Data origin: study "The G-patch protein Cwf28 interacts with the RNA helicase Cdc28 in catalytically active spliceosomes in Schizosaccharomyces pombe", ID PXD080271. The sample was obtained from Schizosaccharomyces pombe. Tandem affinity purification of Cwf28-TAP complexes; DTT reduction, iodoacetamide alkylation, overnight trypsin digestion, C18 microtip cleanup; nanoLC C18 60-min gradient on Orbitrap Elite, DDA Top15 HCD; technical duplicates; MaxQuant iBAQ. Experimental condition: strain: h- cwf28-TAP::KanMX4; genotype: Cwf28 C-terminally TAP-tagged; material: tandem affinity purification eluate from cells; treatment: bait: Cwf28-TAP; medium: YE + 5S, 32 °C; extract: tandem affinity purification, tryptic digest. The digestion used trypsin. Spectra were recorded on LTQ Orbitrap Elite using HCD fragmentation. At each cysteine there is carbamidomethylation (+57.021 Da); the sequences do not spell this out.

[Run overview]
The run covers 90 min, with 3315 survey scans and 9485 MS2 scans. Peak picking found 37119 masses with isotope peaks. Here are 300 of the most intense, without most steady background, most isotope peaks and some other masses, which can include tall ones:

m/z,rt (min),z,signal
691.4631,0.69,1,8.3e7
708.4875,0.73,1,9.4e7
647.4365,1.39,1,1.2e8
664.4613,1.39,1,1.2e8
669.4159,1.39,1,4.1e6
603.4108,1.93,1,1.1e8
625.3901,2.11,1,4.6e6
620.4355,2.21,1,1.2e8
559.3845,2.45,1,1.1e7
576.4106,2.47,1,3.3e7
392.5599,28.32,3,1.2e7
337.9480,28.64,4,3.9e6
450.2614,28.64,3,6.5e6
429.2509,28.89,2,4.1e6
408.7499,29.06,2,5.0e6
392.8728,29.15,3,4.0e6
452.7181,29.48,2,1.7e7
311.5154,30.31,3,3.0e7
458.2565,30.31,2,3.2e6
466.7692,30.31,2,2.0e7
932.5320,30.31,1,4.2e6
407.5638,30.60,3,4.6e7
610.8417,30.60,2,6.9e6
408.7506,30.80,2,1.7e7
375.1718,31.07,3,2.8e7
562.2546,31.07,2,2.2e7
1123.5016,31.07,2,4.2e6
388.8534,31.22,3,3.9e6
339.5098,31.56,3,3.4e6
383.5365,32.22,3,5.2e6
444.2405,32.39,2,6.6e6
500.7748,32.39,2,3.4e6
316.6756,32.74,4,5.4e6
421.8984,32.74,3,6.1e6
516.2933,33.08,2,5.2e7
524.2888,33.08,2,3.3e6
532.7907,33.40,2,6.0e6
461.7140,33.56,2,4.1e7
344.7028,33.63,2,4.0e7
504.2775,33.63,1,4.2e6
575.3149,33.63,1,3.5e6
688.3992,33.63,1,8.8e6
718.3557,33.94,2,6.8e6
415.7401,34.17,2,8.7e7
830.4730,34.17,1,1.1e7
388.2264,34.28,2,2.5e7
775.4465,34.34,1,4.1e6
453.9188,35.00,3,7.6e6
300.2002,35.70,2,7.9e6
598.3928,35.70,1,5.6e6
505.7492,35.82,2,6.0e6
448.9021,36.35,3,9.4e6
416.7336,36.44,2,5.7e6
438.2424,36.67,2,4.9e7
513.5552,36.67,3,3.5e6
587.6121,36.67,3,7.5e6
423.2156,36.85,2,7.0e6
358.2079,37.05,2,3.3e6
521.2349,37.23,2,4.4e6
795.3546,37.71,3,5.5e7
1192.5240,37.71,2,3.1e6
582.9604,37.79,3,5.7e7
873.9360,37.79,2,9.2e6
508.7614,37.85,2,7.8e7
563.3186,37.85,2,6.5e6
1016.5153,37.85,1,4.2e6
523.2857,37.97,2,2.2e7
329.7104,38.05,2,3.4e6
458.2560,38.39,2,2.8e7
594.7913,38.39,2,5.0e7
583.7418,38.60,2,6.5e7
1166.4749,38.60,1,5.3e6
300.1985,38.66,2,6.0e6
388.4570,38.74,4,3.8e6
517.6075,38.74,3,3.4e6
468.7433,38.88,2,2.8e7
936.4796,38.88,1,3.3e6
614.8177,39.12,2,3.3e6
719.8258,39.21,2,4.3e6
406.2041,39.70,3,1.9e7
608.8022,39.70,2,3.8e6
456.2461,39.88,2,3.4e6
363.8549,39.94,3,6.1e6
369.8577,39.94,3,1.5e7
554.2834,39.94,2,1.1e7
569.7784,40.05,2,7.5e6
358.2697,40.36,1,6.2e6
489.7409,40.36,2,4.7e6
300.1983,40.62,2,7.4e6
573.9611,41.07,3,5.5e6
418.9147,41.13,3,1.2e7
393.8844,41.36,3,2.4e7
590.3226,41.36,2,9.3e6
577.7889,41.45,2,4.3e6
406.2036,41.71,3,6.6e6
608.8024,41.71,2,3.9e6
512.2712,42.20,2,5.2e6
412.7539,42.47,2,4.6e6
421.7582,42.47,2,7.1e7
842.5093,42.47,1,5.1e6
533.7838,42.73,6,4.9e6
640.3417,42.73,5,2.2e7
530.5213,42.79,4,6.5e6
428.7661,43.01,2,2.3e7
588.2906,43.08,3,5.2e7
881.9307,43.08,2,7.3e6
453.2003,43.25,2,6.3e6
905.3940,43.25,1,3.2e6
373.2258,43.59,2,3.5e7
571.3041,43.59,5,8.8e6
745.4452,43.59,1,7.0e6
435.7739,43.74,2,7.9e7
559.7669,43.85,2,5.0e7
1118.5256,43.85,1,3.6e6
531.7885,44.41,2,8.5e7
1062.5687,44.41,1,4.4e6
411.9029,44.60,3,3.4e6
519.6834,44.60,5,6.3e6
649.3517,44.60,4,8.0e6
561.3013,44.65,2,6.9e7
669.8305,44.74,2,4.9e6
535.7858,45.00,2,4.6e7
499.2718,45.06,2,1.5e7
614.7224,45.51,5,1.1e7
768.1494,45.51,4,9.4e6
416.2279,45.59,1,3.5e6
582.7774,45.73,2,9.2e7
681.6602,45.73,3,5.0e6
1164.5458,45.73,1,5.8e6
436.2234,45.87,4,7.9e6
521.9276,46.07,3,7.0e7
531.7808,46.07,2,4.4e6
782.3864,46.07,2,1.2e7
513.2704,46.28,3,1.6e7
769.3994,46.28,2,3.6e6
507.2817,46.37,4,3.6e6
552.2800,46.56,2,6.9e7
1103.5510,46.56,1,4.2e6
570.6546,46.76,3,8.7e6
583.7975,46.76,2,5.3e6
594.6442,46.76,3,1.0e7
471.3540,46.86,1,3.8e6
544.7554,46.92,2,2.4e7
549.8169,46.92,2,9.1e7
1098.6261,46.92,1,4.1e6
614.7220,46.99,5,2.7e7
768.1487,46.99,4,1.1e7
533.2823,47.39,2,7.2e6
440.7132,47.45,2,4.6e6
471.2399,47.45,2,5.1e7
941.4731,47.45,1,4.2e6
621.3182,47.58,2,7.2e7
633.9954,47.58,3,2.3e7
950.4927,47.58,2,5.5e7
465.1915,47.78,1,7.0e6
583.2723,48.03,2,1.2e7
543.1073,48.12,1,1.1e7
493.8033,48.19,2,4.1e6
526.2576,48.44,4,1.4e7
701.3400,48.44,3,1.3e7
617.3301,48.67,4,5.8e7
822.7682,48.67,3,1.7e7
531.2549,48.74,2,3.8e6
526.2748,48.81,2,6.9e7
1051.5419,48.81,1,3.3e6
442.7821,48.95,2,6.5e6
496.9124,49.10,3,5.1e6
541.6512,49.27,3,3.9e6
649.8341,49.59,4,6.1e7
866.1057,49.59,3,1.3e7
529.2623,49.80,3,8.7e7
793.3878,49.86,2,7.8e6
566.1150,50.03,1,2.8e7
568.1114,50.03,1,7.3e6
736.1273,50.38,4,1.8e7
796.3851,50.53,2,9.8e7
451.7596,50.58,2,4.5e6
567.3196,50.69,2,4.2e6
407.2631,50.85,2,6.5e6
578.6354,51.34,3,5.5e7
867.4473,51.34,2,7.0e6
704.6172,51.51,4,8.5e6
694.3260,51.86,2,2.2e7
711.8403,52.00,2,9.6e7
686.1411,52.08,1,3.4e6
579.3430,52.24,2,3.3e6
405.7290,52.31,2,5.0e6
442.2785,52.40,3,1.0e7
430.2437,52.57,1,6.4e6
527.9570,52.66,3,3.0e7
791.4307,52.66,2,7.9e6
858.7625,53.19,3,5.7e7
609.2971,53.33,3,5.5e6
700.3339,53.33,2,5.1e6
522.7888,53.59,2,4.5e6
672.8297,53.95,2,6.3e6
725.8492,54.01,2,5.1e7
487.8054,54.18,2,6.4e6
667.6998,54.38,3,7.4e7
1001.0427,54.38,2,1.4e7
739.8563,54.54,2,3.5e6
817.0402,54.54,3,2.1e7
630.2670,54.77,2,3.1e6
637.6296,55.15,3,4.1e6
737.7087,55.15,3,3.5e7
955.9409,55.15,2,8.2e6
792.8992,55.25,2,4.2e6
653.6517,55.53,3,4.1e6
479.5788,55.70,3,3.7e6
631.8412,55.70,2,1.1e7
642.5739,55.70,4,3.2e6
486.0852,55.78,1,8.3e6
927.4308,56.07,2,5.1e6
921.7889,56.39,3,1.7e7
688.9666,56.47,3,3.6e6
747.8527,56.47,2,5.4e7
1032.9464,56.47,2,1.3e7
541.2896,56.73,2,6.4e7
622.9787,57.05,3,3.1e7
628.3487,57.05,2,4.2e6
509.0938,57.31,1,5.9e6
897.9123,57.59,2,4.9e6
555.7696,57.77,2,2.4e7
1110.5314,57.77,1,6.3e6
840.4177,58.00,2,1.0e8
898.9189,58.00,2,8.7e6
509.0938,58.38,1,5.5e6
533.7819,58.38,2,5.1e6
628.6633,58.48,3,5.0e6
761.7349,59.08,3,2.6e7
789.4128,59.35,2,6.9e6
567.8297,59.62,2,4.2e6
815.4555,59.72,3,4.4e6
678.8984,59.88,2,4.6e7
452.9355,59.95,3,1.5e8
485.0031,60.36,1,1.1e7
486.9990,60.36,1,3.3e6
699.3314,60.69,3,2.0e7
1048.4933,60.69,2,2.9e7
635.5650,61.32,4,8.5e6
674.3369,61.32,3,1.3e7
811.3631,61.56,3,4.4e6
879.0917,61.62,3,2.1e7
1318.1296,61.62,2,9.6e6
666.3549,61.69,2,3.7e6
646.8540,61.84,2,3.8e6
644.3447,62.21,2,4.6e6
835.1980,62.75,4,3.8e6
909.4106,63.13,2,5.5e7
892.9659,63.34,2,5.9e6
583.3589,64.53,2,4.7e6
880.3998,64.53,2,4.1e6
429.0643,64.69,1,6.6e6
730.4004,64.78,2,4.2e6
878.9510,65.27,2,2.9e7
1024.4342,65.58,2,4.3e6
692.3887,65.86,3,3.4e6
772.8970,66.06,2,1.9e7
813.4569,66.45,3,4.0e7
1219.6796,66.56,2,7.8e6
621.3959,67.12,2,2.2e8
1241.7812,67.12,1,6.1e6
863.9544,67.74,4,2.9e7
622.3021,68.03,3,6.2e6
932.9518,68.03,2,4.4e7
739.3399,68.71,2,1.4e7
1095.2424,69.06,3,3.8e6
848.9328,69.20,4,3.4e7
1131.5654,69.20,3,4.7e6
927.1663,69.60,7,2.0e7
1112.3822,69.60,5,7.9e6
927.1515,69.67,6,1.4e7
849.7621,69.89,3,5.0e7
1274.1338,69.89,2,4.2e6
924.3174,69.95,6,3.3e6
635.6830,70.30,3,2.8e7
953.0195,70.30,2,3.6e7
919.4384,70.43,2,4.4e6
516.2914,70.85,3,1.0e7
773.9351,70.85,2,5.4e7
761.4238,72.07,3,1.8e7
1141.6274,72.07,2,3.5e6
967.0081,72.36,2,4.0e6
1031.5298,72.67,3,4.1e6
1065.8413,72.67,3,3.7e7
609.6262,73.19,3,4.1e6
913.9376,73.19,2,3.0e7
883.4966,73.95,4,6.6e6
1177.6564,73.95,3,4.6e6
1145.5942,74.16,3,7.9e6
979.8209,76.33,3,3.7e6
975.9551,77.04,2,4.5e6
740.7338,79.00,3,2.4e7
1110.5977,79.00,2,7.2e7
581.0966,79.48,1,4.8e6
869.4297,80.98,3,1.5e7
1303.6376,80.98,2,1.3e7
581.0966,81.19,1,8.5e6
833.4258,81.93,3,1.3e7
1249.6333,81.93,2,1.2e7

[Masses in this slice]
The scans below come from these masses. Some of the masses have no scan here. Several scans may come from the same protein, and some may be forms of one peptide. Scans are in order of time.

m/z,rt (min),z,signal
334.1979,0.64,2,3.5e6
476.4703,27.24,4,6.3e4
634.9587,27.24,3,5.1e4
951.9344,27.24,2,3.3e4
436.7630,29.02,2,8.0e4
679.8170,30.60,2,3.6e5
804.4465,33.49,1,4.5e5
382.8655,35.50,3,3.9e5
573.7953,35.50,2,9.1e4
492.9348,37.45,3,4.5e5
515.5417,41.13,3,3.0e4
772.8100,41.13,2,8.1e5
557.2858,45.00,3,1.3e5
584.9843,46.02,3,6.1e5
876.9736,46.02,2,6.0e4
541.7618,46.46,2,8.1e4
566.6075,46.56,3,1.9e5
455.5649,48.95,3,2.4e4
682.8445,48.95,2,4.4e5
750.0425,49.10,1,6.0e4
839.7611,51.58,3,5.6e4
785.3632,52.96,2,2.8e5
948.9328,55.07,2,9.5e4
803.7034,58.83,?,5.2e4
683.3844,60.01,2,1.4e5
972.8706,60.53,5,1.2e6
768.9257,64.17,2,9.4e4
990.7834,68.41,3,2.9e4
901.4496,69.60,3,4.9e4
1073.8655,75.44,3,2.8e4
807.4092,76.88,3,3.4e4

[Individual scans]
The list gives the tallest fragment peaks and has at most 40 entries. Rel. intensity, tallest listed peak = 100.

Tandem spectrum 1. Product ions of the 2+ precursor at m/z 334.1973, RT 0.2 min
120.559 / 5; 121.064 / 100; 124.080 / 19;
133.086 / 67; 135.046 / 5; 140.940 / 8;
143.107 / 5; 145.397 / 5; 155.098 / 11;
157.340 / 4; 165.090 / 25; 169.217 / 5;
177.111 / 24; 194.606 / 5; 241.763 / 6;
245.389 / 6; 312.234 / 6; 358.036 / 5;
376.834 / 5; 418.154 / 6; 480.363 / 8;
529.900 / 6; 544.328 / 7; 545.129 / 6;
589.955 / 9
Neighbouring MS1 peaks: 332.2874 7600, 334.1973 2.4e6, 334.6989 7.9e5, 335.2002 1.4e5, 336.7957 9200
Matched peaks: -
Ranked matches: not identified

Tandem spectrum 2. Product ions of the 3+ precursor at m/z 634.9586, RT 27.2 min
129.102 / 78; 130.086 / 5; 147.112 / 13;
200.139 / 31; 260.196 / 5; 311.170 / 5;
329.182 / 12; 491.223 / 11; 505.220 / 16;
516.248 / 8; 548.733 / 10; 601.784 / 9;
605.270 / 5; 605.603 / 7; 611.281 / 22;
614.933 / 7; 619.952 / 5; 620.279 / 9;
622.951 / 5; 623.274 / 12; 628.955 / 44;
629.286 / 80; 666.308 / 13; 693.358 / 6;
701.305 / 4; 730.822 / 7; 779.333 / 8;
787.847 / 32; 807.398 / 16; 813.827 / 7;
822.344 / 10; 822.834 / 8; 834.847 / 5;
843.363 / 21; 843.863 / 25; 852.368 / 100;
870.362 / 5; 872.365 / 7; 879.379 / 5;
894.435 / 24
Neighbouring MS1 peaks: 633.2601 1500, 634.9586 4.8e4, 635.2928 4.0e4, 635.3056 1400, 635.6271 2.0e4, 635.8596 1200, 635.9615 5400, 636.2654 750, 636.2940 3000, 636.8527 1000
Matched peaks: 147.112 -> y1 +K; 260.196 -> y2 +I; 693.358 -> y6; 807.398 -> y7 +N; 894.435 -> y8 +S; 516.248 -> y9++ +H; 601.784 -> y11++ +GN; 666.308 -> y12++ +E; 730.822 -> y13++ +E; 787.847 -> y14++ +N; 852.368 -> y15++ +E; 611.281 -> y16+++ +K; 200.139 -> b2 +AK; 329.182 -> b3 +E; 701.305 -> b6 +NEE; 872.365 -> b8 +GN; 505.220 -> b9++ +H; 548.733 -> b10++ +S; 822.344 -> b15++; 129.102 -> y1-H2O; 130.086 -> y1-NH3; 779.333 -> y14-NH3++; 843.363 -> y15-H2O++; 843.863 -> y15-NH3++; 311.170 -> b3-H2O; 813.827 -> b15-NH3++; 870.362 -> b16-NH3++; 628.955 -> p-H2O+++; 629.286 -> p-NH3+++
Ranked matches:
* AKENEEGNHSNATCTIK 99%

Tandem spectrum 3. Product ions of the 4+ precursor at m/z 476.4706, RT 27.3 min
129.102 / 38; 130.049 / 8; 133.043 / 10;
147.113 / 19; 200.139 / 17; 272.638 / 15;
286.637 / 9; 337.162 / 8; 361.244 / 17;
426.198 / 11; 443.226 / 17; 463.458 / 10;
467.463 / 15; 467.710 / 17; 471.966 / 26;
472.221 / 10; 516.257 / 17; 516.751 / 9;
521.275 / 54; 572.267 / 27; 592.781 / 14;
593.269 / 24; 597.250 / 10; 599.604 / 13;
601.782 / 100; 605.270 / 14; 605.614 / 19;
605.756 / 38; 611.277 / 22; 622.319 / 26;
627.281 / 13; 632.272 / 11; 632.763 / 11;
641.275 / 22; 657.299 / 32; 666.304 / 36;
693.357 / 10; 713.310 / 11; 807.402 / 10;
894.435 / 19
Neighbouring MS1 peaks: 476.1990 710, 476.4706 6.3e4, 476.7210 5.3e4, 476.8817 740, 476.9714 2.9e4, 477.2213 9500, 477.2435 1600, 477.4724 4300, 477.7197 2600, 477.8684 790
Same neutral mass as scan 2, at another charge and at about the same time. Shared peaks include scan 2's b2, y1, y6, y7, y8, y11++, y12++ and y16+++.
Matched peaks: 147.113 -> y1 +K; 361.244 -> y3 +TI; 521.275 -> y4 +C; 622.319 -> y5 +T; 693.357 -> y6 +A; 807.402 -> y7 +N; 894.435 -> y8 +S; 601.782 -> y11++ +GNH; 666.304 -> y12++ +E; 611.277 -> y16+++; 200.139 -> b2 +AK; 443.226 -> b4 +EN; 572.267 -> b5 +E; 286.637 -> b5++; 605.756 -> b11++; 641.275 -> b12++ +A; 129.102 -> y1-H2O; 592.781 -> y11-H2O++; 593.269 -> y11-NH3++; 657.299 -> y12-H2O++; 426.198 -> b4-NH3; 632.272 -> b12-H2O++; 632.763 -> b12-NH3++; 471.966 -> p-H2O++++; 133.043 -> C(cam) immonium; 472.221 -> p-H2O++++ isotope
Ranked matches:
* AKENEEGNHSNATCTIK 99%

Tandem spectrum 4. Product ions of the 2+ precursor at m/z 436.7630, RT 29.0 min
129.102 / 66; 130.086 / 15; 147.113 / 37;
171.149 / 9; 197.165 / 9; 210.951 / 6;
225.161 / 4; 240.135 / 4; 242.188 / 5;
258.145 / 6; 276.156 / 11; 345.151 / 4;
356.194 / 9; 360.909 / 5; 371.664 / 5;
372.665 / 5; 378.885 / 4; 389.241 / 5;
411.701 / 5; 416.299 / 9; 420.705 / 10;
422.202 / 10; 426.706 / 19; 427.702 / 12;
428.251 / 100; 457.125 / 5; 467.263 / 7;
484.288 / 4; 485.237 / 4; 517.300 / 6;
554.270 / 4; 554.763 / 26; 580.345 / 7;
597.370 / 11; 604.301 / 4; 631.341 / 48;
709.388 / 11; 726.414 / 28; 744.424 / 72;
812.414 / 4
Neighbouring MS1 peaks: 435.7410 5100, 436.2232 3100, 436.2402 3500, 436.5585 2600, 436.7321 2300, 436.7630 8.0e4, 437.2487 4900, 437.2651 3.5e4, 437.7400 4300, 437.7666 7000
Matched peaks: 147.113 -> y1 +K; 276.156 -> y2 +E; 389.241 -> y3 +L; 517.300 -> y4 +Q; 631.341 -> y5 +N; 744.424 -> y6 +L; 242.188 -> b2 +KL; 484.288 -> b4 +NQ; 597.370 -> b5 +L; 726.414 -> b6 +E; 129.102 -> y1-H2O; 130.086 -> y1-NH3; 258.145 -> y2-H2O; 225.161 -> b2-NH3; 467.263 -> b4-NH3; 580.345 -> b5-NH3; 709.388 -> b6-NH3; 428.251 -> p-NH3++; 356.194 -> int(LNQ); 485.237 -> int(NQLE)
Ranked matches:
* KLNQLEK 99%

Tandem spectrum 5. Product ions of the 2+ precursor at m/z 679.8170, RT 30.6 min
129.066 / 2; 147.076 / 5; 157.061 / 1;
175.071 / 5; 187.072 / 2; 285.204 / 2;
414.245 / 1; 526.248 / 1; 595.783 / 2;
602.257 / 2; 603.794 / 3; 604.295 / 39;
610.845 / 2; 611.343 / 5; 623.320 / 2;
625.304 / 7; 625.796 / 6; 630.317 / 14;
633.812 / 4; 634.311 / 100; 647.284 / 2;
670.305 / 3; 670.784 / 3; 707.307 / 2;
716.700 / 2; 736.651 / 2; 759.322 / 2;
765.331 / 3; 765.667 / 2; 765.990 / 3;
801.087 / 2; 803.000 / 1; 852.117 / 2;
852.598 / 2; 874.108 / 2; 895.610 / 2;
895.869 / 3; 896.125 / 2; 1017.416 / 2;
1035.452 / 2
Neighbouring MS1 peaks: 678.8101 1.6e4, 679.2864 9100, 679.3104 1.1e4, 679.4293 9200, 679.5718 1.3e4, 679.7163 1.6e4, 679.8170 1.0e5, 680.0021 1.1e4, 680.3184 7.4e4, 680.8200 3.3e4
Matched peaks: -
Ranked matches: none found

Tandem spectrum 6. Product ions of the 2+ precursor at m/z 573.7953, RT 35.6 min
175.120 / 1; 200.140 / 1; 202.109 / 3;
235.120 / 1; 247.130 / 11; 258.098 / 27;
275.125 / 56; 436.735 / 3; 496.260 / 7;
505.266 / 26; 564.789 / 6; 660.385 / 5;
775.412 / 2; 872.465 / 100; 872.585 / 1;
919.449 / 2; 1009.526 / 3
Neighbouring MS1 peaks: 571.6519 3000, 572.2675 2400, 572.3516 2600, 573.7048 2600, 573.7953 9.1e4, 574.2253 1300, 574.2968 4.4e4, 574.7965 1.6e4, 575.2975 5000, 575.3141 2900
Matched peaks: 175.120 -> y1 +R; 660.385 -> y5; 775.412 -> y6 +D; 872.465 -> y7 +P; 436.735 -> y7++; 1009.526 -> y8 +H; 505.266 -> y8++; 275.125 -> b2 +HH; 496.260 -> y8-H2O++; 247.130 -> a2; 564.789 -> p-H2O++; 235.120 -> int(HP)
Ranked matches:
* HHPDLVLCR 99%

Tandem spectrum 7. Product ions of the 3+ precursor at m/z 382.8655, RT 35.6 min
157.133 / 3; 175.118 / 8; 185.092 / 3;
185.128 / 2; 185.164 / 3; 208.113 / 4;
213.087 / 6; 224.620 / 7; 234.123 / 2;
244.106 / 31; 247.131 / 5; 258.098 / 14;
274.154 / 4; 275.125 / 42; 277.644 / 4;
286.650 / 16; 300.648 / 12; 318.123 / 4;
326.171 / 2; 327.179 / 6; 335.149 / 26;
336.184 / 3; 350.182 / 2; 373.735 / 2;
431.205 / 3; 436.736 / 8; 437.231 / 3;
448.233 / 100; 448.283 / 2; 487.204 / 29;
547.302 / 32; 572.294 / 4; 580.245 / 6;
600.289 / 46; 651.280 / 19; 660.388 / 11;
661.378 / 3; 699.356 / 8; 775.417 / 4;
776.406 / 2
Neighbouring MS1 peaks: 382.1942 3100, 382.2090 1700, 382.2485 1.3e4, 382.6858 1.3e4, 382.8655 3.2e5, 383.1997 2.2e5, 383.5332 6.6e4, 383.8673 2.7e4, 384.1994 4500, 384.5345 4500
The same neutral mass as scan 6, in a different charge state and at about the same time. Shared peaks include scan 6's b2, y1, y5, y6 and y7++.
Matched peaks: 175.118 -> y1 +R; 335.149 -> y2 +C; 448.233 -> y3 +L; 224.620 -> y3++; 547.302 -> y4 +V; 274.154 -> y4++; 660.388 -> y5 +L; 775.417 -> y6 +D; 436.736 -> y7++ +P; 275.125 -> b2 +HH; 487.204 -> b4 +PD; 244.106 -> b4++; 600.289 -> b5 +L; 300.648 -> b5++; 699.356 -> b6 +V; 350.182 -> b6++; 318.123 -> y2-NH3; 431.205 -> y3-NH3; 247.131 -> a2; 572.294 -> a5; 185.092 -> int(PD-CO); 213.087 -> int(PD); 326.171 -> int(PDL)
Ranked matches:
* HHPDLVLCR 99%

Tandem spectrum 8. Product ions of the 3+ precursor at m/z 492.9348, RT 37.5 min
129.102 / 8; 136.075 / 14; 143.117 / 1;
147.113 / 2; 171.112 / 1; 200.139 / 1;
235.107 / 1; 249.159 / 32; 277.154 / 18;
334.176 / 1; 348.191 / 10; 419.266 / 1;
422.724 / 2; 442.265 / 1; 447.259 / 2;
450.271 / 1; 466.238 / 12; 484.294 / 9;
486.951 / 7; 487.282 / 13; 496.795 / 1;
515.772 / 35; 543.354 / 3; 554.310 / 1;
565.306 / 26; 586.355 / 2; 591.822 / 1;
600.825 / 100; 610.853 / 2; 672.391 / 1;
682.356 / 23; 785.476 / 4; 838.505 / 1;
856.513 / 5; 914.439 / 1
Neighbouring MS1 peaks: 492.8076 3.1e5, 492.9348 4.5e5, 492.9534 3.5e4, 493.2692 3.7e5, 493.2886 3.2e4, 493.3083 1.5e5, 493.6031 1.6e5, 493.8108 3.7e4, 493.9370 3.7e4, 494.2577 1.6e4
Matched peaks: 422.724 -> y8++; 466.238 -> y9++ +S; 515.772 -> y10++ +V; 565.306 -> y11++ +V; 600.825 -> y12++ +A; 682.356 -> y13++ +Y; 277.154 -> b2 +LY; 348.191 -> b3 +A; 447.259 -> b4 +V; 914.439 -> y9-NH3; 591.822 -> y12-H2O++; 249.159 -> a2; 419.266 -> a4; 143.117 -> int(AV-CO); 171.112 -> int(AV); 235.107 -> int(YA); 334.176 -> int(YAV); 136.075 -> Y immonium
Ranked matches:
* LYAVVSSRPGQSGR 99%
Another precursor seems to contribute: KALEPVSLK, 2+, precursor 492.81. Ions: 147.113 -> y1; 200.139 -> b2; 442.265 -> b4; 672.391 -> y6; 785.476 -> y7; 838.505 -> b8; 856.513 -> y8

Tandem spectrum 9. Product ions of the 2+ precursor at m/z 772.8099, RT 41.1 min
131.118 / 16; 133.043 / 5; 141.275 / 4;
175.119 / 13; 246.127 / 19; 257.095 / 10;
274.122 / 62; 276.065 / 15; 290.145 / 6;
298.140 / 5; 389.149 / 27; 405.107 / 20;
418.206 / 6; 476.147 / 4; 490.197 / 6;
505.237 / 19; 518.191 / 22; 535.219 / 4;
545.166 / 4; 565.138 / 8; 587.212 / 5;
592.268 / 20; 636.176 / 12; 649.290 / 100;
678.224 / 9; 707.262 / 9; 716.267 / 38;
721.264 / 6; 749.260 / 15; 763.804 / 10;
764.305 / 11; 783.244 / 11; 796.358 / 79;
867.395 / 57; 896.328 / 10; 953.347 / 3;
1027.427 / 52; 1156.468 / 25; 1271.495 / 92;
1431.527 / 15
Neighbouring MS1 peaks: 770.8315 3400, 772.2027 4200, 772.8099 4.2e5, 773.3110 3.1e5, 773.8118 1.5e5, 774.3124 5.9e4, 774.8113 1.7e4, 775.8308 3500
Matched peaks: 175.119 -> y1 +R; 290.145 -> y2 +D; 418.206 -> y3 +Q; 505.237 -> y4 +S; 592.268 -> y5 +S; 649.290 -> y6 +G; 796.358 -> y7 +F; 867.395 -> y8 +A; 1027.427 -> y9 +C; 1156.468 -> y10 +E; 1271.495 -> y11 +D; 1431.527 -> y12 +C; 716.267 -> y12++; 274.122 -> b2 +IC; 389.149 -> b3 +D; 518.191 -> b4 +E; 678.224 -> b5 +C; 749.260 -> b6 +A; 896.328 -> b7 +F; 953.347 -> b8 +G; 707.262 -> y12-H2O++; 246.127 -> a2; 490.197 -> a4; 721.264 -> a6; 763.804 -> p-H2O++; 276.065 -> int(CD); 405.107 -> int(CDE); 476.147 -> int(DECA); 565.138 -> int(CDEC); 133.043 -> C(cam) immonium; 764.305 -> p-H2O++ isotope
Ranked matches:
* ICDECAFGSSQDR 99%

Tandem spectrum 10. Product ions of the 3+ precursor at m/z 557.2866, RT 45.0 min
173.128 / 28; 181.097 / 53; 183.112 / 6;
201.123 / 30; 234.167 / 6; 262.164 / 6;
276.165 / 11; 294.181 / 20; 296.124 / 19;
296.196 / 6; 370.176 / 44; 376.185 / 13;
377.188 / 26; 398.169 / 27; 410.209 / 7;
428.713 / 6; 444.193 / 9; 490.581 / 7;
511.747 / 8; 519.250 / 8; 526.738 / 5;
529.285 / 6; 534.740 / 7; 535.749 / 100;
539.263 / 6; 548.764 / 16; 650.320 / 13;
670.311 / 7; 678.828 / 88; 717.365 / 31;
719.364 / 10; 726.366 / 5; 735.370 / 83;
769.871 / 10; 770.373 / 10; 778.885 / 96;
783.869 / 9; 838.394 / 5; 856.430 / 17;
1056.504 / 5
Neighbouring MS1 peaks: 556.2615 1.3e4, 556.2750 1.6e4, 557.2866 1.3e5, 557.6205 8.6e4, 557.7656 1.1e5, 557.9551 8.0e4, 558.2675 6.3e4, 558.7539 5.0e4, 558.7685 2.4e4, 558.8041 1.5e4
Matched peaks: 276.165 -> y2 +TR; 519.250 -> y4 +NE; 719.364 -> y6 +SI; 856.430 -> y7 +H; 428.713 -> y7++; 650.320 -> y11++; 678.828 -> y12++ +G; 735.370 -> y13++ +L; 490.581 -> y13+++; 778.885 -> y14++ +S; 201.123 -> b2 +LS; 670.311 -> y12-NH3++; 726.366 -> y13-H2O++; 769.871 -> y14-H2O++; 770.373 -> y14-NH3++; 183.112 -> b2-H2O; 296.196 -> b3-H2O; 173.128 -> a2
Ranked matches:
* LSLGNESIHSINETR 99%

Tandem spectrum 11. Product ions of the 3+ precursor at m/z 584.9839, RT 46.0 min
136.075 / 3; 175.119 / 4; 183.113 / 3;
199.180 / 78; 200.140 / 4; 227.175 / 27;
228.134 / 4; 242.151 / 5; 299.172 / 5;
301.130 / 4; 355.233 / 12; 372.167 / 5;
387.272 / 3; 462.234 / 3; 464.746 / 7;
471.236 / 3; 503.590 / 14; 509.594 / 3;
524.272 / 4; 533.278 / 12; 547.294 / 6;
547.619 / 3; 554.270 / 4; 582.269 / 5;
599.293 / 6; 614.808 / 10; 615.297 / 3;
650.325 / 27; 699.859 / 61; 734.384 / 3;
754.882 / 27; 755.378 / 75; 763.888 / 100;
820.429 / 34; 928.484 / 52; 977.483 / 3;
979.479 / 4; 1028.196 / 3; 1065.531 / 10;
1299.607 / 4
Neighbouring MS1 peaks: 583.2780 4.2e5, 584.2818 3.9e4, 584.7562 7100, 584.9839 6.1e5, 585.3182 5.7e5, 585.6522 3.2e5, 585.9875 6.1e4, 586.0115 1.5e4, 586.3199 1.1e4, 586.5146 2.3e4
Matched peaks: 175.119 -> y1 +R; 387.272 -> y3 +LV; 928.484 -> y8; 464.746 -> y8++; 1065.531 -> y9 +H; 533.278 -> y9++; 614.808 -> y10++ +Y; 650.325 -> y11++ +A; 699.859 -> y12++ +V; 763.888 -> y13++ +Q; 509.594 -> y13+++; 820.429 -> y14++ +I; 227.175 -> b2 +II; 355.233 -> b3 +Q; 524.272 -> y9-H2O++; 754.882 -> y13-H2O++; 755.378 -> y13-NH3++; 199.180 -> a2; 200.140 -> int(QV-CO); 228.134 -> int(QV); 242.151 -> int(IQ); 299.172 -> int(QVA); 301.130 -> int(YH); 372.167 -> int(AYH); 462.234 -> int(QVAY); 471.236 -> int(VAYH); 136.075 -> Y immonium
Ranked matches:
* IIQVAYHPSNNELVR 99%

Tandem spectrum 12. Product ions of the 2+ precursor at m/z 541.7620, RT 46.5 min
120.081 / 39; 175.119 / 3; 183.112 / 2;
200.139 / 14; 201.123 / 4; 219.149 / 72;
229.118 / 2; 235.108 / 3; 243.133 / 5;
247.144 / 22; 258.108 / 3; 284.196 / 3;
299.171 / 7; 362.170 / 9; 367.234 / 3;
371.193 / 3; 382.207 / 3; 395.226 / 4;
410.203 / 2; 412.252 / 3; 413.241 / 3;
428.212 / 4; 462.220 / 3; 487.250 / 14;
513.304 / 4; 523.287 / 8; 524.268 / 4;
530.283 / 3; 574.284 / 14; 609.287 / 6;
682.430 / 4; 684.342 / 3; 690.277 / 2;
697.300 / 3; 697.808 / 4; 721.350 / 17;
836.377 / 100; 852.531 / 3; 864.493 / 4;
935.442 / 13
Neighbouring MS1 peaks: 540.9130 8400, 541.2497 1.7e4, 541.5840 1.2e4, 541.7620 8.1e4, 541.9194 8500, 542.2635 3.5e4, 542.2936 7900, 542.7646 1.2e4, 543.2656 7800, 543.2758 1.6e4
Matched peaks: 487.250 -> y4; 574.284 -> y5 +S; 721.350 -> y6 +F; 836.377 -> y7 +D; 935.442 -> y8 +V; 247.144 -> b2 +FV; 362.170 -> b3 +D; 219.149 -> a2; 235.108 -> int(FS); 120.081 -> F immonium
Ranked matches:
* FVDFSPNEK 99%

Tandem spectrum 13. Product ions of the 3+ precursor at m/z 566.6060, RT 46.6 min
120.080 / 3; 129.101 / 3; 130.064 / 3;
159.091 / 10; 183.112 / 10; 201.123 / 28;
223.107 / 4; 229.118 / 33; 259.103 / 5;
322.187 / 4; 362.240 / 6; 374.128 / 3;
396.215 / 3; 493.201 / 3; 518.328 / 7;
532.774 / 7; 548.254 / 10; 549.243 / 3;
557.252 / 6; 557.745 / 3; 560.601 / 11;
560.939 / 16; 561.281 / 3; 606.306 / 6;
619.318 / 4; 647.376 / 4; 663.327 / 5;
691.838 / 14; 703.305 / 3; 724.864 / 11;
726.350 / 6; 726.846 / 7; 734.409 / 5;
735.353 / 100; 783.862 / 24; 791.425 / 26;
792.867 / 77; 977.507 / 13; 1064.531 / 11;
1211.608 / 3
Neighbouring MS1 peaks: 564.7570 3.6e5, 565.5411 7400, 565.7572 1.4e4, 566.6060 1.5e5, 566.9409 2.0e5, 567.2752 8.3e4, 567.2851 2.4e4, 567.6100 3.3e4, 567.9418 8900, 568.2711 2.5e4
Matched peaks: 362.240 -> y3 +SKK; 518.328 -> y5 +GV; 647.376 -> y6 +E; 734.409 -> y7 +S; 791.425 -> y8 +G; 396.215 -> y8++; 977.507 -> y9 +W; 1064.531 -> y10 +S; 532.774 -> y10++; 1211.608 -> y11 +F; 606.306 -> y11++; 663.327 -> y12++ +N; 691.838 -> y13++ +G; 735.353 -> y14++ +S; 792.867 -> y15++ +D; 229.118 -> b2 +LD; 129.101 -> y1-H2O; 726.350 -> y14-H2O++; 726.846 -> y14-NH3++; 783.862 -> y15-H2O++; 703.305 -> b7-H2O; 201.123 -> a2; 560.601 -> p-H2O+++; 560.939 -> p-NH3+++; 259.103 -> int(SGN); 374.128 -> int(DSGN); 120.080 -> F immonium; 159.091 -> W immonium
Ranked matches:
* LDSGNFSWGSEGVSKK 90%

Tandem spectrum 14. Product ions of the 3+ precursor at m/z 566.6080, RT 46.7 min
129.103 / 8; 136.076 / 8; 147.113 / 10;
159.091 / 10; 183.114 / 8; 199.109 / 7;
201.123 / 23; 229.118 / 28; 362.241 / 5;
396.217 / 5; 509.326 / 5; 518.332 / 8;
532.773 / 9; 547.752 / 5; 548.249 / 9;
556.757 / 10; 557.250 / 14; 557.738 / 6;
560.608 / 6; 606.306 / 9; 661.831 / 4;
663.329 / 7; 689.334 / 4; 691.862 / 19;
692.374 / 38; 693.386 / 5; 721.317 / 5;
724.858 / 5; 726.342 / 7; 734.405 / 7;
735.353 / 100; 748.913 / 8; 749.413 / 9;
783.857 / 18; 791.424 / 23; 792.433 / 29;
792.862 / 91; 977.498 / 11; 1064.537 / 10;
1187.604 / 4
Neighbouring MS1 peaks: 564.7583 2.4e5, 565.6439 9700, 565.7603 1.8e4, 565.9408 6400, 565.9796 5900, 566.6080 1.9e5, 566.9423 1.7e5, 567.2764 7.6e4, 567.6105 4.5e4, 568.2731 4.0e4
Same precursor as scan 13 and at about the same time. The peaks in common include that scan's y8++, y9, y10, y10++, y11++, y12++, y14++ and y15++.
Matched peaks: 147.113 -> y1 +K; 362.241 -> y3 +SK; 518.332 -> y5 +GV; 734.405 -> y7 +SE; 791.424 -> y8 +G; 396.217 -> y8++; 977.498 -> y9 +W; 1064.537 -> y10 +S; 532.773 -> y10++; 606.306 -> y11++ +F; 663.329 -> y12++ +N; 735.353 -> y14++ +SG; 792.862 -> y15++ +D; 229.118 -> b2 +LD; 721.317 -> b7; 129.103 -> y1-H2O; 726.342 -> y14-H2O++; 783.857 -> y15-H2O++; 201.123 -> a2; 560.608 -> p-H2O+++; 159.091 -> W immonium
Ranked matches:
* LDSGNFSWGSEGVSKK 99%

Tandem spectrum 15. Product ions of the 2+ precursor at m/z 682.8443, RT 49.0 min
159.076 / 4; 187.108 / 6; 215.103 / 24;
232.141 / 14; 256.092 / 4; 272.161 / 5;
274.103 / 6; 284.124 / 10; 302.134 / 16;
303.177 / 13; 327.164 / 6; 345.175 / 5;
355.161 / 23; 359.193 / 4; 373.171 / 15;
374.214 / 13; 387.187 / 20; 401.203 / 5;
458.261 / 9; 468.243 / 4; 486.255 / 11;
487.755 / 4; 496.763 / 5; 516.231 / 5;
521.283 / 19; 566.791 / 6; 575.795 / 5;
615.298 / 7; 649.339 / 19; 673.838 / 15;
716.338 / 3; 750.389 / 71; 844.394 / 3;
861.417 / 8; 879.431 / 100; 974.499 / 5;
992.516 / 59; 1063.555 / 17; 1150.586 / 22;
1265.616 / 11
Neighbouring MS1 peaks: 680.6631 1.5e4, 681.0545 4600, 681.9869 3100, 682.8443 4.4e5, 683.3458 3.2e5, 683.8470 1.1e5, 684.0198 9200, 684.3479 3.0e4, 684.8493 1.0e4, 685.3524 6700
Matched peaks: 232.141 -> y2 +GR; 303.177 -> y3 +A; 374.214 -> y4 +A; 521.283 -> y5 +F; 649.339 -> y6 +Q; 750.389 -> y7 +T; 879.431 -> y8 +E; 992.516 -> y9 +L; 496.763 -> y9++; 1063.555 -> y10 +A; 1150.586 -> y11 +S; 575.795 -> y11++; 1265.616 -> y12 +D; 215.103 -> b2 +VD; 302.134 -> b3 +S; 373.171 -> b4 +A; 486.255 -> b5 +L; 615.298 -> b6 +E; 861.417 -> y8-H2O; 974.499 -> y9-H2O; 487.755 -> y9-H2O++; 566.791 -> y11-H2O++; 284.124 -> b3-H2O; 355.161 -> b4-H2O; 468.243 -> b5-H2O; 187.108 -> a2; 345.175 -> a4; 458.261 -> a5; 673.838 -> p-H2O++; 159.076 -> int(SA); 256.092 -> int(DSA-H2O); 272.161 -> int(SAL); 274.103 -> int(DSA); 387.187 -> int(DSAL); 401.203 -> int(SALE)
Ranked matches:
* VDSALETQFAAGR 99%

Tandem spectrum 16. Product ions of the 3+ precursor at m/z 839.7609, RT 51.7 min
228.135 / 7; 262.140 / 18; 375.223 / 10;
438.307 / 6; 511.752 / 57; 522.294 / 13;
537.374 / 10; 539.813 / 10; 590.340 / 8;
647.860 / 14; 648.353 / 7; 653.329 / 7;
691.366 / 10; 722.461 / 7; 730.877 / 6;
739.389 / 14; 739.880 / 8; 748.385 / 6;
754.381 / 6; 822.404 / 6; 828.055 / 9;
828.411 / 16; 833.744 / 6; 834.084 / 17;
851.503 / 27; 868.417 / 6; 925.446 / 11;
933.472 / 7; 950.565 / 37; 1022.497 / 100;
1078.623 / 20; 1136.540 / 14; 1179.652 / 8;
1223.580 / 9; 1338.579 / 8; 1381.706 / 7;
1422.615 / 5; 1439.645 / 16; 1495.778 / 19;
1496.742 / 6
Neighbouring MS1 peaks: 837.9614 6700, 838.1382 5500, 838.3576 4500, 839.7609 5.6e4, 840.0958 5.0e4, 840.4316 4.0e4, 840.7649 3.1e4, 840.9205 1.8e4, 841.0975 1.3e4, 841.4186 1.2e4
Matched peaks: 262.140 -> y2 +DK; 375.223 -> y3 +I; 522.294 -> y4 +F; 653.329 -> y5 +M; 754.381 -> y6 +T; 868.417 -> y7 +N; 925.446 -> y8 +G; 1022.497 -> y9 +P; 511.752 -> y9++; 1136.540 -> y10 +N; 1223.580 -> y11 +S; 1338.579 -> y12 +D; 1439.645 -> y13 +T; 438.307 -> b4; 537.374 -> b5 +V; 722.461 -> b7 +NA; 851.503 -> b8 +E; 950.565 -> b9 +V; 1078.623 -> b10 +Q; 539.813 -> b10++; 1179.652 -> b11 +T; 590.340 -> b11++; 647.860 -> b12++ +D; 1381.706 -> b13 +S; 691.366 -> b13++; 1495.778 -> b14 +N; 748.385 -> b14++; 1422.615 -> y13-NH3; 739.389 -> b14-H2O++; 739.880 -> b14-NH3++; 833.744 -> p-H2O+++; 834.084 -> p-NH3+++; 228.135 -> int(VQ)
Ranked matches:
* KPVLVNAEVQTDSNPGNTMFIDK 99%

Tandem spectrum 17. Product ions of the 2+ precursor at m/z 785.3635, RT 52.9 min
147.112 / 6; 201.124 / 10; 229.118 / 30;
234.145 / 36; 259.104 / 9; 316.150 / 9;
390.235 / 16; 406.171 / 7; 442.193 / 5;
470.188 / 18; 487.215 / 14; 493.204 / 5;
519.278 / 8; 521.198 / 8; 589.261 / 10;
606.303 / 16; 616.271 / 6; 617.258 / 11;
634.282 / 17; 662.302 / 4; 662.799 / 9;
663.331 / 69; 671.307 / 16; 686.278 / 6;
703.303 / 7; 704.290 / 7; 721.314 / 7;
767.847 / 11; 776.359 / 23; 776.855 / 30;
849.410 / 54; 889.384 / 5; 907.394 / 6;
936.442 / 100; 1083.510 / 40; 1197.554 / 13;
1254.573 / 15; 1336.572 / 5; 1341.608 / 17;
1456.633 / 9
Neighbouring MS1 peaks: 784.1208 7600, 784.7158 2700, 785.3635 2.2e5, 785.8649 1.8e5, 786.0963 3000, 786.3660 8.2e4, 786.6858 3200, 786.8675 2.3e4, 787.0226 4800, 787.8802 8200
Relative to scan 13, the neutral mass is about 128.08 Da lighter. The peaks in common include that scan's b2. Moved by the same mass: scan 13's y5 to 390.235 (y4 here), y8 to 663.331 (y7 here), y9 to 849.410 (y8 here), y10 to 936.442 (y9 here), y11 to 1083.510 (y10 here).
Matched peaks: 147.112 -> y1 +K; 234.145 -> y2 +S; 390.235 -> y4 +GV; 519.278 -> y5 +E; 606.303 -> y6 +S; 663.331 -> y7 +G; 849.410 -> y8 +W; 936.442 -> y9 +S; 1083.510 -> y10 +F; 1197.554 -> y11 +N; 1254.573 -> y12 +G; 1341.608 -> y13 +S; 671.307 -> y13++; 1456.633 -> y14 +D; 229.118 -> b2 +LD; 316.150 -> b3 +S; 487.215 -> b5 +GN; 634.282 -> b6 +F; 721.314 -> b7 +S; 907.394 -> b8 +W; 1336.572 -> b13; 662.302 -> y13-H2O++; 662.799 -> y13-NH3++; 470.188 -> b5-NH3; 616.271 -> b6-H2O; 617.258 -> b6-NH3; 703.303 -> b7-H2O; 704.290 -> b7-NH3; 889.384 -> b8-H2O; 201.124 -> a2; 776.359 -> p-H2O++; 776.855 -> p-NH3++; 259.104 -> int(SGN); 406.171 -> int(SGNF)
Ranked matches:
* LDSGNFSWGSEGVSK 99%

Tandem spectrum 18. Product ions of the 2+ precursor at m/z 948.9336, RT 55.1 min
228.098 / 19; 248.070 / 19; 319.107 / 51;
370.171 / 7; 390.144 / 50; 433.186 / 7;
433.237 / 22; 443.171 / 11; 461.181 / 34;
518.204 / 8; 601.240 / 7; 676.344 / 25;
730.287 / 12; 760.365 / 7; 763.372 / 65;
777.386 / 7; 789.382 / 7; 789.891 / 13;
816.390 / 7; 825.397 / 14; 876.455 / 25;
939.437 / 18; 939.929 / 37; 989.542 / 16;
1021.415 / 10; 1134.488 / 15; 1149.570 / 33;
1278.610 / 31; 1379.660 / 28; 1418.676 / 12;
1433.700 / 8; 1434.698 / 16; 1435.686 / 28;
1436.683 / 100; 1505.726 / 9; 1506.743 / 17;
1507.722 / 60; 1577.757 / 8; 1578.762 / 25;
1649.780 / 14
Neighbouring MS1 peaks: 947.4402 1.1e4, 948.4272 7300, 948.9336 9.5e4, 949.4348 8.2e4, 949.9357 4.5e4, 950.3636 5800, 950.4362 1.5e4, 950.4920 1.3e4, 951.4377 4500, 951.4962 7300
Matched peaks: -
Ranked matches: none found

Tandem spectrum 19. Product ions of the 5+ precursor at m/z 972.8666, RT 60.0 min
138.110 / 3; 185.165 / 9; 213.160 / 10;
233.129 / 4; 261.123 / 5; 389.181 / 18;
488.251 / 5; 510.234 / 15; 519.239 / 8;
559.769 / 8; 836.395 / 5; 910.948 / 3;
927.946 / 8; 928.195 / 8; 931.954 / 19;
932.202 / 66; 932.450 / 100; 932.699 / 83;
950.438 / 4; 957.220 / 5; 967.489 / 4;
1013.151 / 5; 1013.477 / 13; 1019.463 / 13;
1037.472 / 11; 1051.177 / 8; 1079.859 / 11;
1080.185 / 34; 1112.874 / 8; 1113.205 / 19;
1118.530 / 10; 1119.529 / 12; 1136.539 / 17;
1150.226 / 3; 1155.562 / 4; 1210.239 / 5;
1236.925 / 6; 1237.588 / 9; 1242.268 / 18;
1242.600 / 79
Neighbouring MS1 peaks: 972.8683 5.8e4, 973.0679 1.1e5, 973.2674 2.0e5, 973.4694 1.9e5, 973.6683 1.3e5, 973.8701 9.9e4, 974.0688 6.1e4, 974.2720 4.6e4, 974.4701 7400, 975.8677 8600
Matched peaks: -
Ranked matches: no confident match

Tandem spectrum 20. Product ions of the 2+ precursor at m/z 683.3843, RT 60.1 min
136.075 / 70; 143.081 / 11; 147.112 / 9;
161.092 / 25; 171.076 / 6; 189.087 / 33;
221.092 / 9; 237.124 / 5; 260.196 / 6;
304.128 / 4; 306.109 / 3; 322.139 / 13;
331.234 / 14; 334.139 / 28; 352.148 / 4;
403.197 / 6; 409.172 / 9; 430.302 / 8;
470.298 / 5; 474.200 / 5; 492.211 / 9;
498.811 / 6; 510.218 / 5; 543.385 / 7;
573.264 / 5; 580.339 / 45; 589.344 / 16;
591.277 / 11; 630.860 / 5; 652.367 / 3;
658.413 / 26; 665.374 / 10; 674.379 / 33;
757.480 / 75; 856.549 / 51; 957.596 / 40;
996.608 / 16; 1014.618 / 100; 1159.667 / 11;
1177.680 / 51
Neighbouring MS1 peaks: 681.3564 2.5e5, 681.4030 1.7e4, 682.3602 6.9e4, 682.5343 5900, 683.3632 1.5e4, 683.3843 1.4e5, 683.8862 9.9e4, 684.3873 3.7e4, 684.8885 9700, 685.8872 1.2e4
Matched peaks: 147.112 -> y1 +K; 260.196 -> y2 +L; 331.234 -> y3 +A; 430.302 -> y4 +V; 543.385 -> y5 +I; 658.413 -> y6 +D; 757.480 -> y7 +V; 856.549 -> y8 +V; 957.596 -> y9 +T; 1014.618 -> y10 +G; 1177.680 -> y11 +Y; 589.344 -> y11++; 189.087 -> b2 +ST; 352.148 -> b3 +Y; 409.172 -> b4 +G; 510.218 -> b5 +T; 470.298 -> y9-H2O++; 996.608 -> y10-H2O; 498.811 -> y10-H2O++; 1159.667 -> y11-H2O; 580.339 -> y11-H2O++; 630.860 -> y12-H2O++; 171.076 -> b2-H2O; 334.139 -> b3-H2O; 492.211 -> b5-H2O; 591.277 -> b6-H2O; 161.092 -> a2; 674.379 -> p-H2O++; 221.092 -> int(YG); 304.128 -> int(TYG-H2O); 322.139 -> int(TYG); 136.075 -> Y immonium
Ranked matches:
* STYGTVVDIVALK 99%

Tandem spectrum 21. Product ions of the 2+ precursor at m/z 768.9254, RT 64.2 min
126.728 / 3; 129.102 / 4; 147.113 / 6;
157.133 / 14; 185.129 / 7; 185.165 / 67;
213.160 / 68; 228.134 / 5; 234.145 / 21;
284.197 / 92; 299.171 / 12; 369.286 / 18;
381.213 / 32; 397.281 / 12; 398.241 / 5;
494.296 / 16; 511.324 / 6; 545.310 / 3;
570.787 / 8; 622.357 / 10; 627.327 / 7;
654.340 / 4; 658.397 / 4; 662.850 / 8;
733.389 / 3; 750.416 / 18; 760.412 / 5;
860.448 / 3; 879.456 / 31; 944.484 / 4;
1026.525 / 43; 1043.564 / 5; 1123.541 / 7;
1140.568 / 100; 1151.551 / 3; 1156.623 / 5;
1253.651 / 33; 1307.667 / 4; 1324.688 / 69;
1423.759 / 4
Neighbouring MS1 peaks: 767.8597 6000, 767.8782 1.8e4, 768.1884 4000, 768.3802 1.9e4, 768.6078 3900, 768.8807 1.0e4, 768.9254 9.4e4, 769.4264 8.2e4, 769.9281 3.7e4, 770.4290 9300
Matched peaks: 147.113 -> y1 +K; 234.145 -> y2 +S; 381.213 -> y3 +F; 494.296 -> y4 +I; 622.357 -> y5 +Q; 750.416 -> y6 +Q; 879.456 -> y7 +E; 1026.525 -> y8 +F; 1140.568 -> y9 +N; 570.787 -> y9++; 1253.651 -> y10 +I; 627.327 -> y10++; 1324.688 -> y11 +A; 662.850 -> y11++; 1423.759 -> y12 +V; 213.160 -> b2 +LV; 284.197 -> b3 +A; 397.281 -> b4 +I; 511.324 -> b5 +N; 658.397 -> b6 +F; 129.102 -> y1-H2O; 733.389 -> y6-NH3; 1123.541 -> y9-NH3; 1307.667 -> y11-NH3; 654.340 -> y11-NH3++; 185.165 -> a2; 369.286 -> a4; 760.412 -> p-NH3++; 157.133 -> int(AI-CO); 185.129 -> int(AI); 228.134 -> int(IN); 299.171 -> int(AIN); 398.241 -> int(VAIN)
Ranked matches:
* LVAINFEQQIFSK 99%

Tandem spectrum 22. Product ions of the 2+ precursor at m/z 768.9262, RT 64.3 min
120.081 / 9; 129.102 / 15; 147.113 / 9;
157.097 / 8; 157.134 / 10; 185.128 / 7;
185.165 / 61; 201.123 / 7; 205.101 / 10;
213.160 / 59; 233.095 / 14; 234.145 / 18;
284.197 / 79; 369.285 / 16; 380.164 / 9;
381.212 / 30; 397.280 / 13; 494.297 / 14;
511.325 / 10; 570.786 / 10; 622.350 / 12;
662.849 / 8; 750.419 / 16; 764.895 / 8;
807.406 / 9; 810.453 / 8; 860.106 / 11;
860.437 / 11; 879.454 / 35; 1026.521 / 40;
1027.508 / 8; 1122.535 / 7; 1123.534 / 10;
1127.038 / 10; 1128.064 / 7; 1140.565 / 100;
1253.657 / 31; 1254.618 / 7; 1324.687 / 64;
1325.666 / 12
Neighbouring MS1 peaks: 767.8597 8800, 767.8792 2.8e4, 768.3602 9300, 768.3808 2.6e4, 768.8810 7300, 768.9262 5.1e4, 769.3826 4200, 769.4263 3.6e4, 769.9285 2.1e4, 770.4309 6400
The same precursor as scan 21 and at about the same time. Recurring here: that scan's y6, y7, y8, y9, y9++, y10, y11 and y11++.
Matched peaks: 147.113 -> y1 +K; 234.145 -> y2 +S; 381.212 -> y3 +F; 494.297 -> y4 +I; 622.350 -> y5 +Q; 750.419 -> y6 +Q; 879.454 -> y7 +E; 1026.521 -> y8 +F; 1140.565 -> y9 +N; 570.786 -> y9++; 1253.657 -> y10 +I; 1324.687 -> y11 +A; 662.849 -> y11++; 213.160 -> b2 +LV; 284.197 -> b3 +A; 397.280 -> b4 +I; 511.325 -> b5 +N; 129.102 -> y1-H2O; 1123.534 -> y9-NH3; 185.165 -> a2; 369.285 -> a4; 157.134 -> int(AI-CO); 185.128 -> int(AI); 120.081 -> F immonium
Ranked matches:
* LVAINFEQQIFSK 99%

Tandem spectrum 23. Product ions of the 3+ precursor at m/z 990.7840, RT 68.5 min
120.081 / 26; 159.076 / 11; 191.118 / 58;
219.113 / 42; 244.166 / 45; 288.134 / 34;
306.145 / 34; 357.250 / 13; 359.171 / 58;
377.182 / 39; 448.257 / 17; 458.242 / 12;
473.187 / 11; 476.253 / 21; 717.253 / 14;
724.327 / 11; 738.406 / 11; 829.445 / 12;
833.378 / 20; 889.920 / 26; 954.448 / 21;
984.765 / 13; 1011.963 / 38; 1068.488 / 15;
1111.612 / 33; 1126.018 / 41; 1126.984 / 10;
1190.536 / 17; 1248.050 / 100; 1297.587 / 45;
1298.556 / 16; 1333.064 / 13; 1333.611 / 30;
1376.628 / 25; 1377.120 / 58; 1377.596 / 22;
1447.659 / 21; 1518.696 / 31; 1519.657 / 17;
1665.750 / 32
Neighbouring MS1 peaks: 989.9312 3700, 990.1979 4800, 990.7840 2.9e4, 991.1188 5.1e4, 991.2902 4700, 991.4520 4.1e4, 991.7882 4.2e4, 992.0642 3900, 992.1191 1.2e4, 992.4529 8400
Matched peaks: 244.166 -> y2 +PK; 357.250 -> y3 +L; 1447.659 -> y12; 724.327 -> y12++; 1518.696 -> y13 +A; 1665.750 -> y14 +F; 833.378 -> y14++; 889.920 -> y15++ +I; 954.448 -> y16++ +E; 1011.963 -> y17++ +D; 1126.018 -> y19++ +DL; 1190.536 -> y20++ +E; 1248.050 -> y21++ +D; 1297.587 -> y22++ +V; 1376.628 -> y24++ +SA; 219.113 -> b2 +AF; 306.145 -> b3 +S; 377.182 -> b4 +A; 476.253 -> b5 +V; 288.134 -> b3-H2O; 359.171 -> b4-H2O; 458.242 -> b5-H2O; 1298.556 -> b23-H2O++; 191.118 -> a2; 448.257 -> a5; 159.076 -> int(SA); 473.187 -> int(DEDL); 120.081 -> F immonium; 1377.120 -> y24++ isotope
Ranked matches:
* AFSAVDEDLDEIFACEDDVHYTALPK 99%

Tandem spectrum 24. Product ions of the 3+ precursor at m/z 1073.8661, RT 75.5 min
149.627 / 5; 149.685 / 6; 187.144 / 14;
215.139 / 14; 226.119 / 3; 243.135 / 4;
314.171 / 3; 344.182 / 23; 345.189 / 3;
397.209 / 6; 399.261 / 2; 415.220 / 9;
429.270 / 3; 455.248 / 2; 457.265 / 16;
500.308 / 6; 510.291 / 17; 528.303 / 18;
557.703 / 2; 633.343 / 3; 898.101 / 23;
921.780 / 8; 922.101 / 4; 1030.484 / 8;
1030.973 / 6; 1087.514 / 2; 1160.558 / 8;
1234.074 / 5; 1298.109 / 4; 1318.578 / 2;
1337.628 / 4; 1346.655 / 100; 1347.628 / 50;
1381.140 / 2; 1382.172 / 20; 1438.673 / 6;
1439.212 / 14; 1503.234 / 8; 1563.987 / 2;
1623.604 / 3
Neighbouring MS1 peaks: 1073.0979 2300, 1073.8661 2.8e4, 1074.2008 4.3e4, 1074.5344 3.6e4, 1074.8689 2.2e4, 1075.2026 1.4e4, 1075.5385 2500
Matched peaks: 1030.484 -> y19++; 1160.558 -> y21++ +FL; 1346.655 -> y24++ +PQF; 1382.172 -> y25++ +A; 1503.234 -> y27++ +EL; 215.139 -> b2 +TI; 344.182 -> b3 +E; 457.265 -> b4 +L; 528.303 -> b5 +A; 510.291 -> b5-H2O; 187.144 -> a2; 429.270 -> a4; 500.308 -> a5; 226.119 -> int(PQ); 243.135 -> int(IE); 314.171 -> int(ELA); 633.343 -> int(PQFFL)
Ranked matches:
* TIELAPQFFLPLLITHGTDDNVTCSDSSK 90%

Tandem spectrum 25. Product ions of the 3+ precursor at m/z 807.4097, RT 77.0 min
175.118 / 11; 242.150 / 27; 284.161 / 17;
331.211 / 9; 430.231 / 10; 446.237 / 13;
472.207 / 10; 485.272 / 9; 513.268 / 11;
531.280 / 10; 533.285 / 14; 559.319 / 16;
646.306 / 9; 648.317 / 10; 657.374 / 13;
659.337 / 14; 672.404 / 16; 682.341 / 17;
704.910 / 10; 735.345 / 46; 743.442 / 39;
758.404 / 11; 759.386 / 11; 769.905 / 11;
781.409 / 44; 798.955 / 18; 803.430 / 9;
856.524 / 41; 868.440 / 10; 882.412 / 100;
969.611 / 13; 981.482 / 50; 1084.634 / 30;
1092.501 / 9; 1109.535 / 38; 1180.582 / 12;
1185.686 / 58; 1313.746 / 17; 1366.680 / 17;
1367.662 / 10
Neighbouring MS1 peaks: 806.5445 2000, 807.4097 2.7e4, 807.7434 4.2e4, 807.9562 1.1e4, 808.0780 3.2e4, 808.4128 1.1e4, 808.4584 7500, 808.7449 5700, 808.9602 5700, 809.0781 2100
Matched peaks: 175.118 -> y1 +R; 533.285 -> y4 +MLN; 648.317 -> y5 +D; 735.345 -> y6 +S; 882.412 -> y7 +F; 981.482 -> y8 +V; 1109.535 -> y9 +Q; 1366.680 -> y12 +GSL; 242.150 -> b2 +LQ; 472.207 -> b4 +DD; 682.341 -> b6 +PL; 781.409 -> b7 +V; 868.440 -> b8 +S; 1092.501 -> y9-NH3; 1180.582 -> b12-H2O
Ranked matches:
* LQDDPLVSSVGSLQVFSDMLNR 99%

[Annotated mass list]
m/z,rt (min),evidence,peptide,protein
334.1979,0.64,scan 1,unknown,-
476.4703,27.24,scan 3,AKENEEGNHSNATCTIK,SPCC736.07c
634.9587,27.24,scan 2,AKENEEGNHSNATCTIK,SPCC736.07c
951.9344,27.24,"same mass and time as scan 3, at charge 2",AKENEEGNHSNATCTIK,SPCC736.07c
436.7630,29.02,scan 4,KLNQLEK,SPAC25G10.08
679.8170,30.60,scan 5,unknown,-
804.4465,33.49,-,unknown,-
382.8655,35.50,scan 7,HHPDLVLCR,ini1
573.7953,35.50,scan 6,HHPDLVLCR,ini1
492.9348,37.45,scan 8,LYAVVSSRPGQSGR,rps801 (or a close relative)
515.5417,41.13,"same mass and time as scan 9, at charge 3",ICDECAFGSSQDR,ini1
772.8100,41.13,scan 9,ICDECAFGSSQDR,ini1
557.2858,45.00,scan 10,LSLGNESIHSINETR,SPCC736.07c
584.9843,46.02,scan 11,IIQVAYHPSNNELVR,rps801 (or a close relative)
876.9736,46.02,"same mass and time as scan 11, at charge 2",IIQVAYHPSNNELVR,rps801 (or a close relative)
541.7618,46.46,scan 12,FVDFSPNEK,SPAC25G10.08
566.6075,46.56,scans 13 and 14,LDSGNFSWGSEGVSKK,rps801 (or a close relative)
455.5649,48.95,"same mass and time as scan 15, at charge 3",VDSALETQFAAGR,rps801 (or a close relative)
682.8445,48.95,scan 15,VDSALETQFAAGR,rps801 (or a close relative)
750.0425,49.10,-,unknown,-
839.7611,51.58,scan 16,KPVLVNAEVQTDSNPGNTMFIDK,nup124
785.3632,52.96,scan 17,LDSGNFSWGSEGVSK,rps801 (or a close relative)
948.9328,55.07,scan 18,unknown,-
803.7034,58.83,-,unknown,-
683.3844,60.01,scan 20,STYGTVVDIVALK,msl1
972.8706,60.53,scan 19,unknown,-
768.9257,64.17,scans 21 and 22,LVAINFEQQIFSK,SPCC736.07c
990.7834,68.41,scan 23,AFSAVDEDLDEIFACEDDVHYTALPK,nup124
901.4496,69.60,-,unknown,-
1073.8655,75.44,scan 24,TIELAPQFFLPLLITHGTDDNVTCSDSSK,mgl1
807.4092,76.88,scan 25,LQDDPLVSSVGSLQVFSDMLNR,mgl1

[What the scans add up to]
- Scans 2, 3, 10, 21 and 22: 3 peptides of Uncharacterized protein C736.07c (SPCC736.07c, O74953). These scans cover residues 6-18, 342-356 and 540-556 of its 699 residues.
- Scans 4 and 12: 2 peptides of Eukaryotic translation initiation factor 3 subunit B (SPAC25G10.08, Q10425). These scans cover residues 126-132 and 237-245 of its 725 residues.
- Scans 6, 7 and 9: 2 peptides of Pre-mRNA-splicing factor ini1 (ini1, Q9UTB8). These scans cover residues 4-12 and 45-57 of its 117 residues.
- Scans 8, 11, 13, 14, 15 and 17: 5 peptides of Small ribosomal subunit protein eS8A (rps801, O14049). These scans cover residues 60-75, 78-92 and 152-178 of its 200 residues. Each could also come from a close relative.
- Scans 16 and 23: 2 peptides of Nucleoporin nup124 (nup124, Q09904). These scans cover residues 293-315 and 340-365 of its 1159 residues.
- Scans 24 and 25: 2 peptides of Putative monoglyceride lipase (mgl1, O94305). These scans cover residues 175-196 and 200-228 of its 378 residues.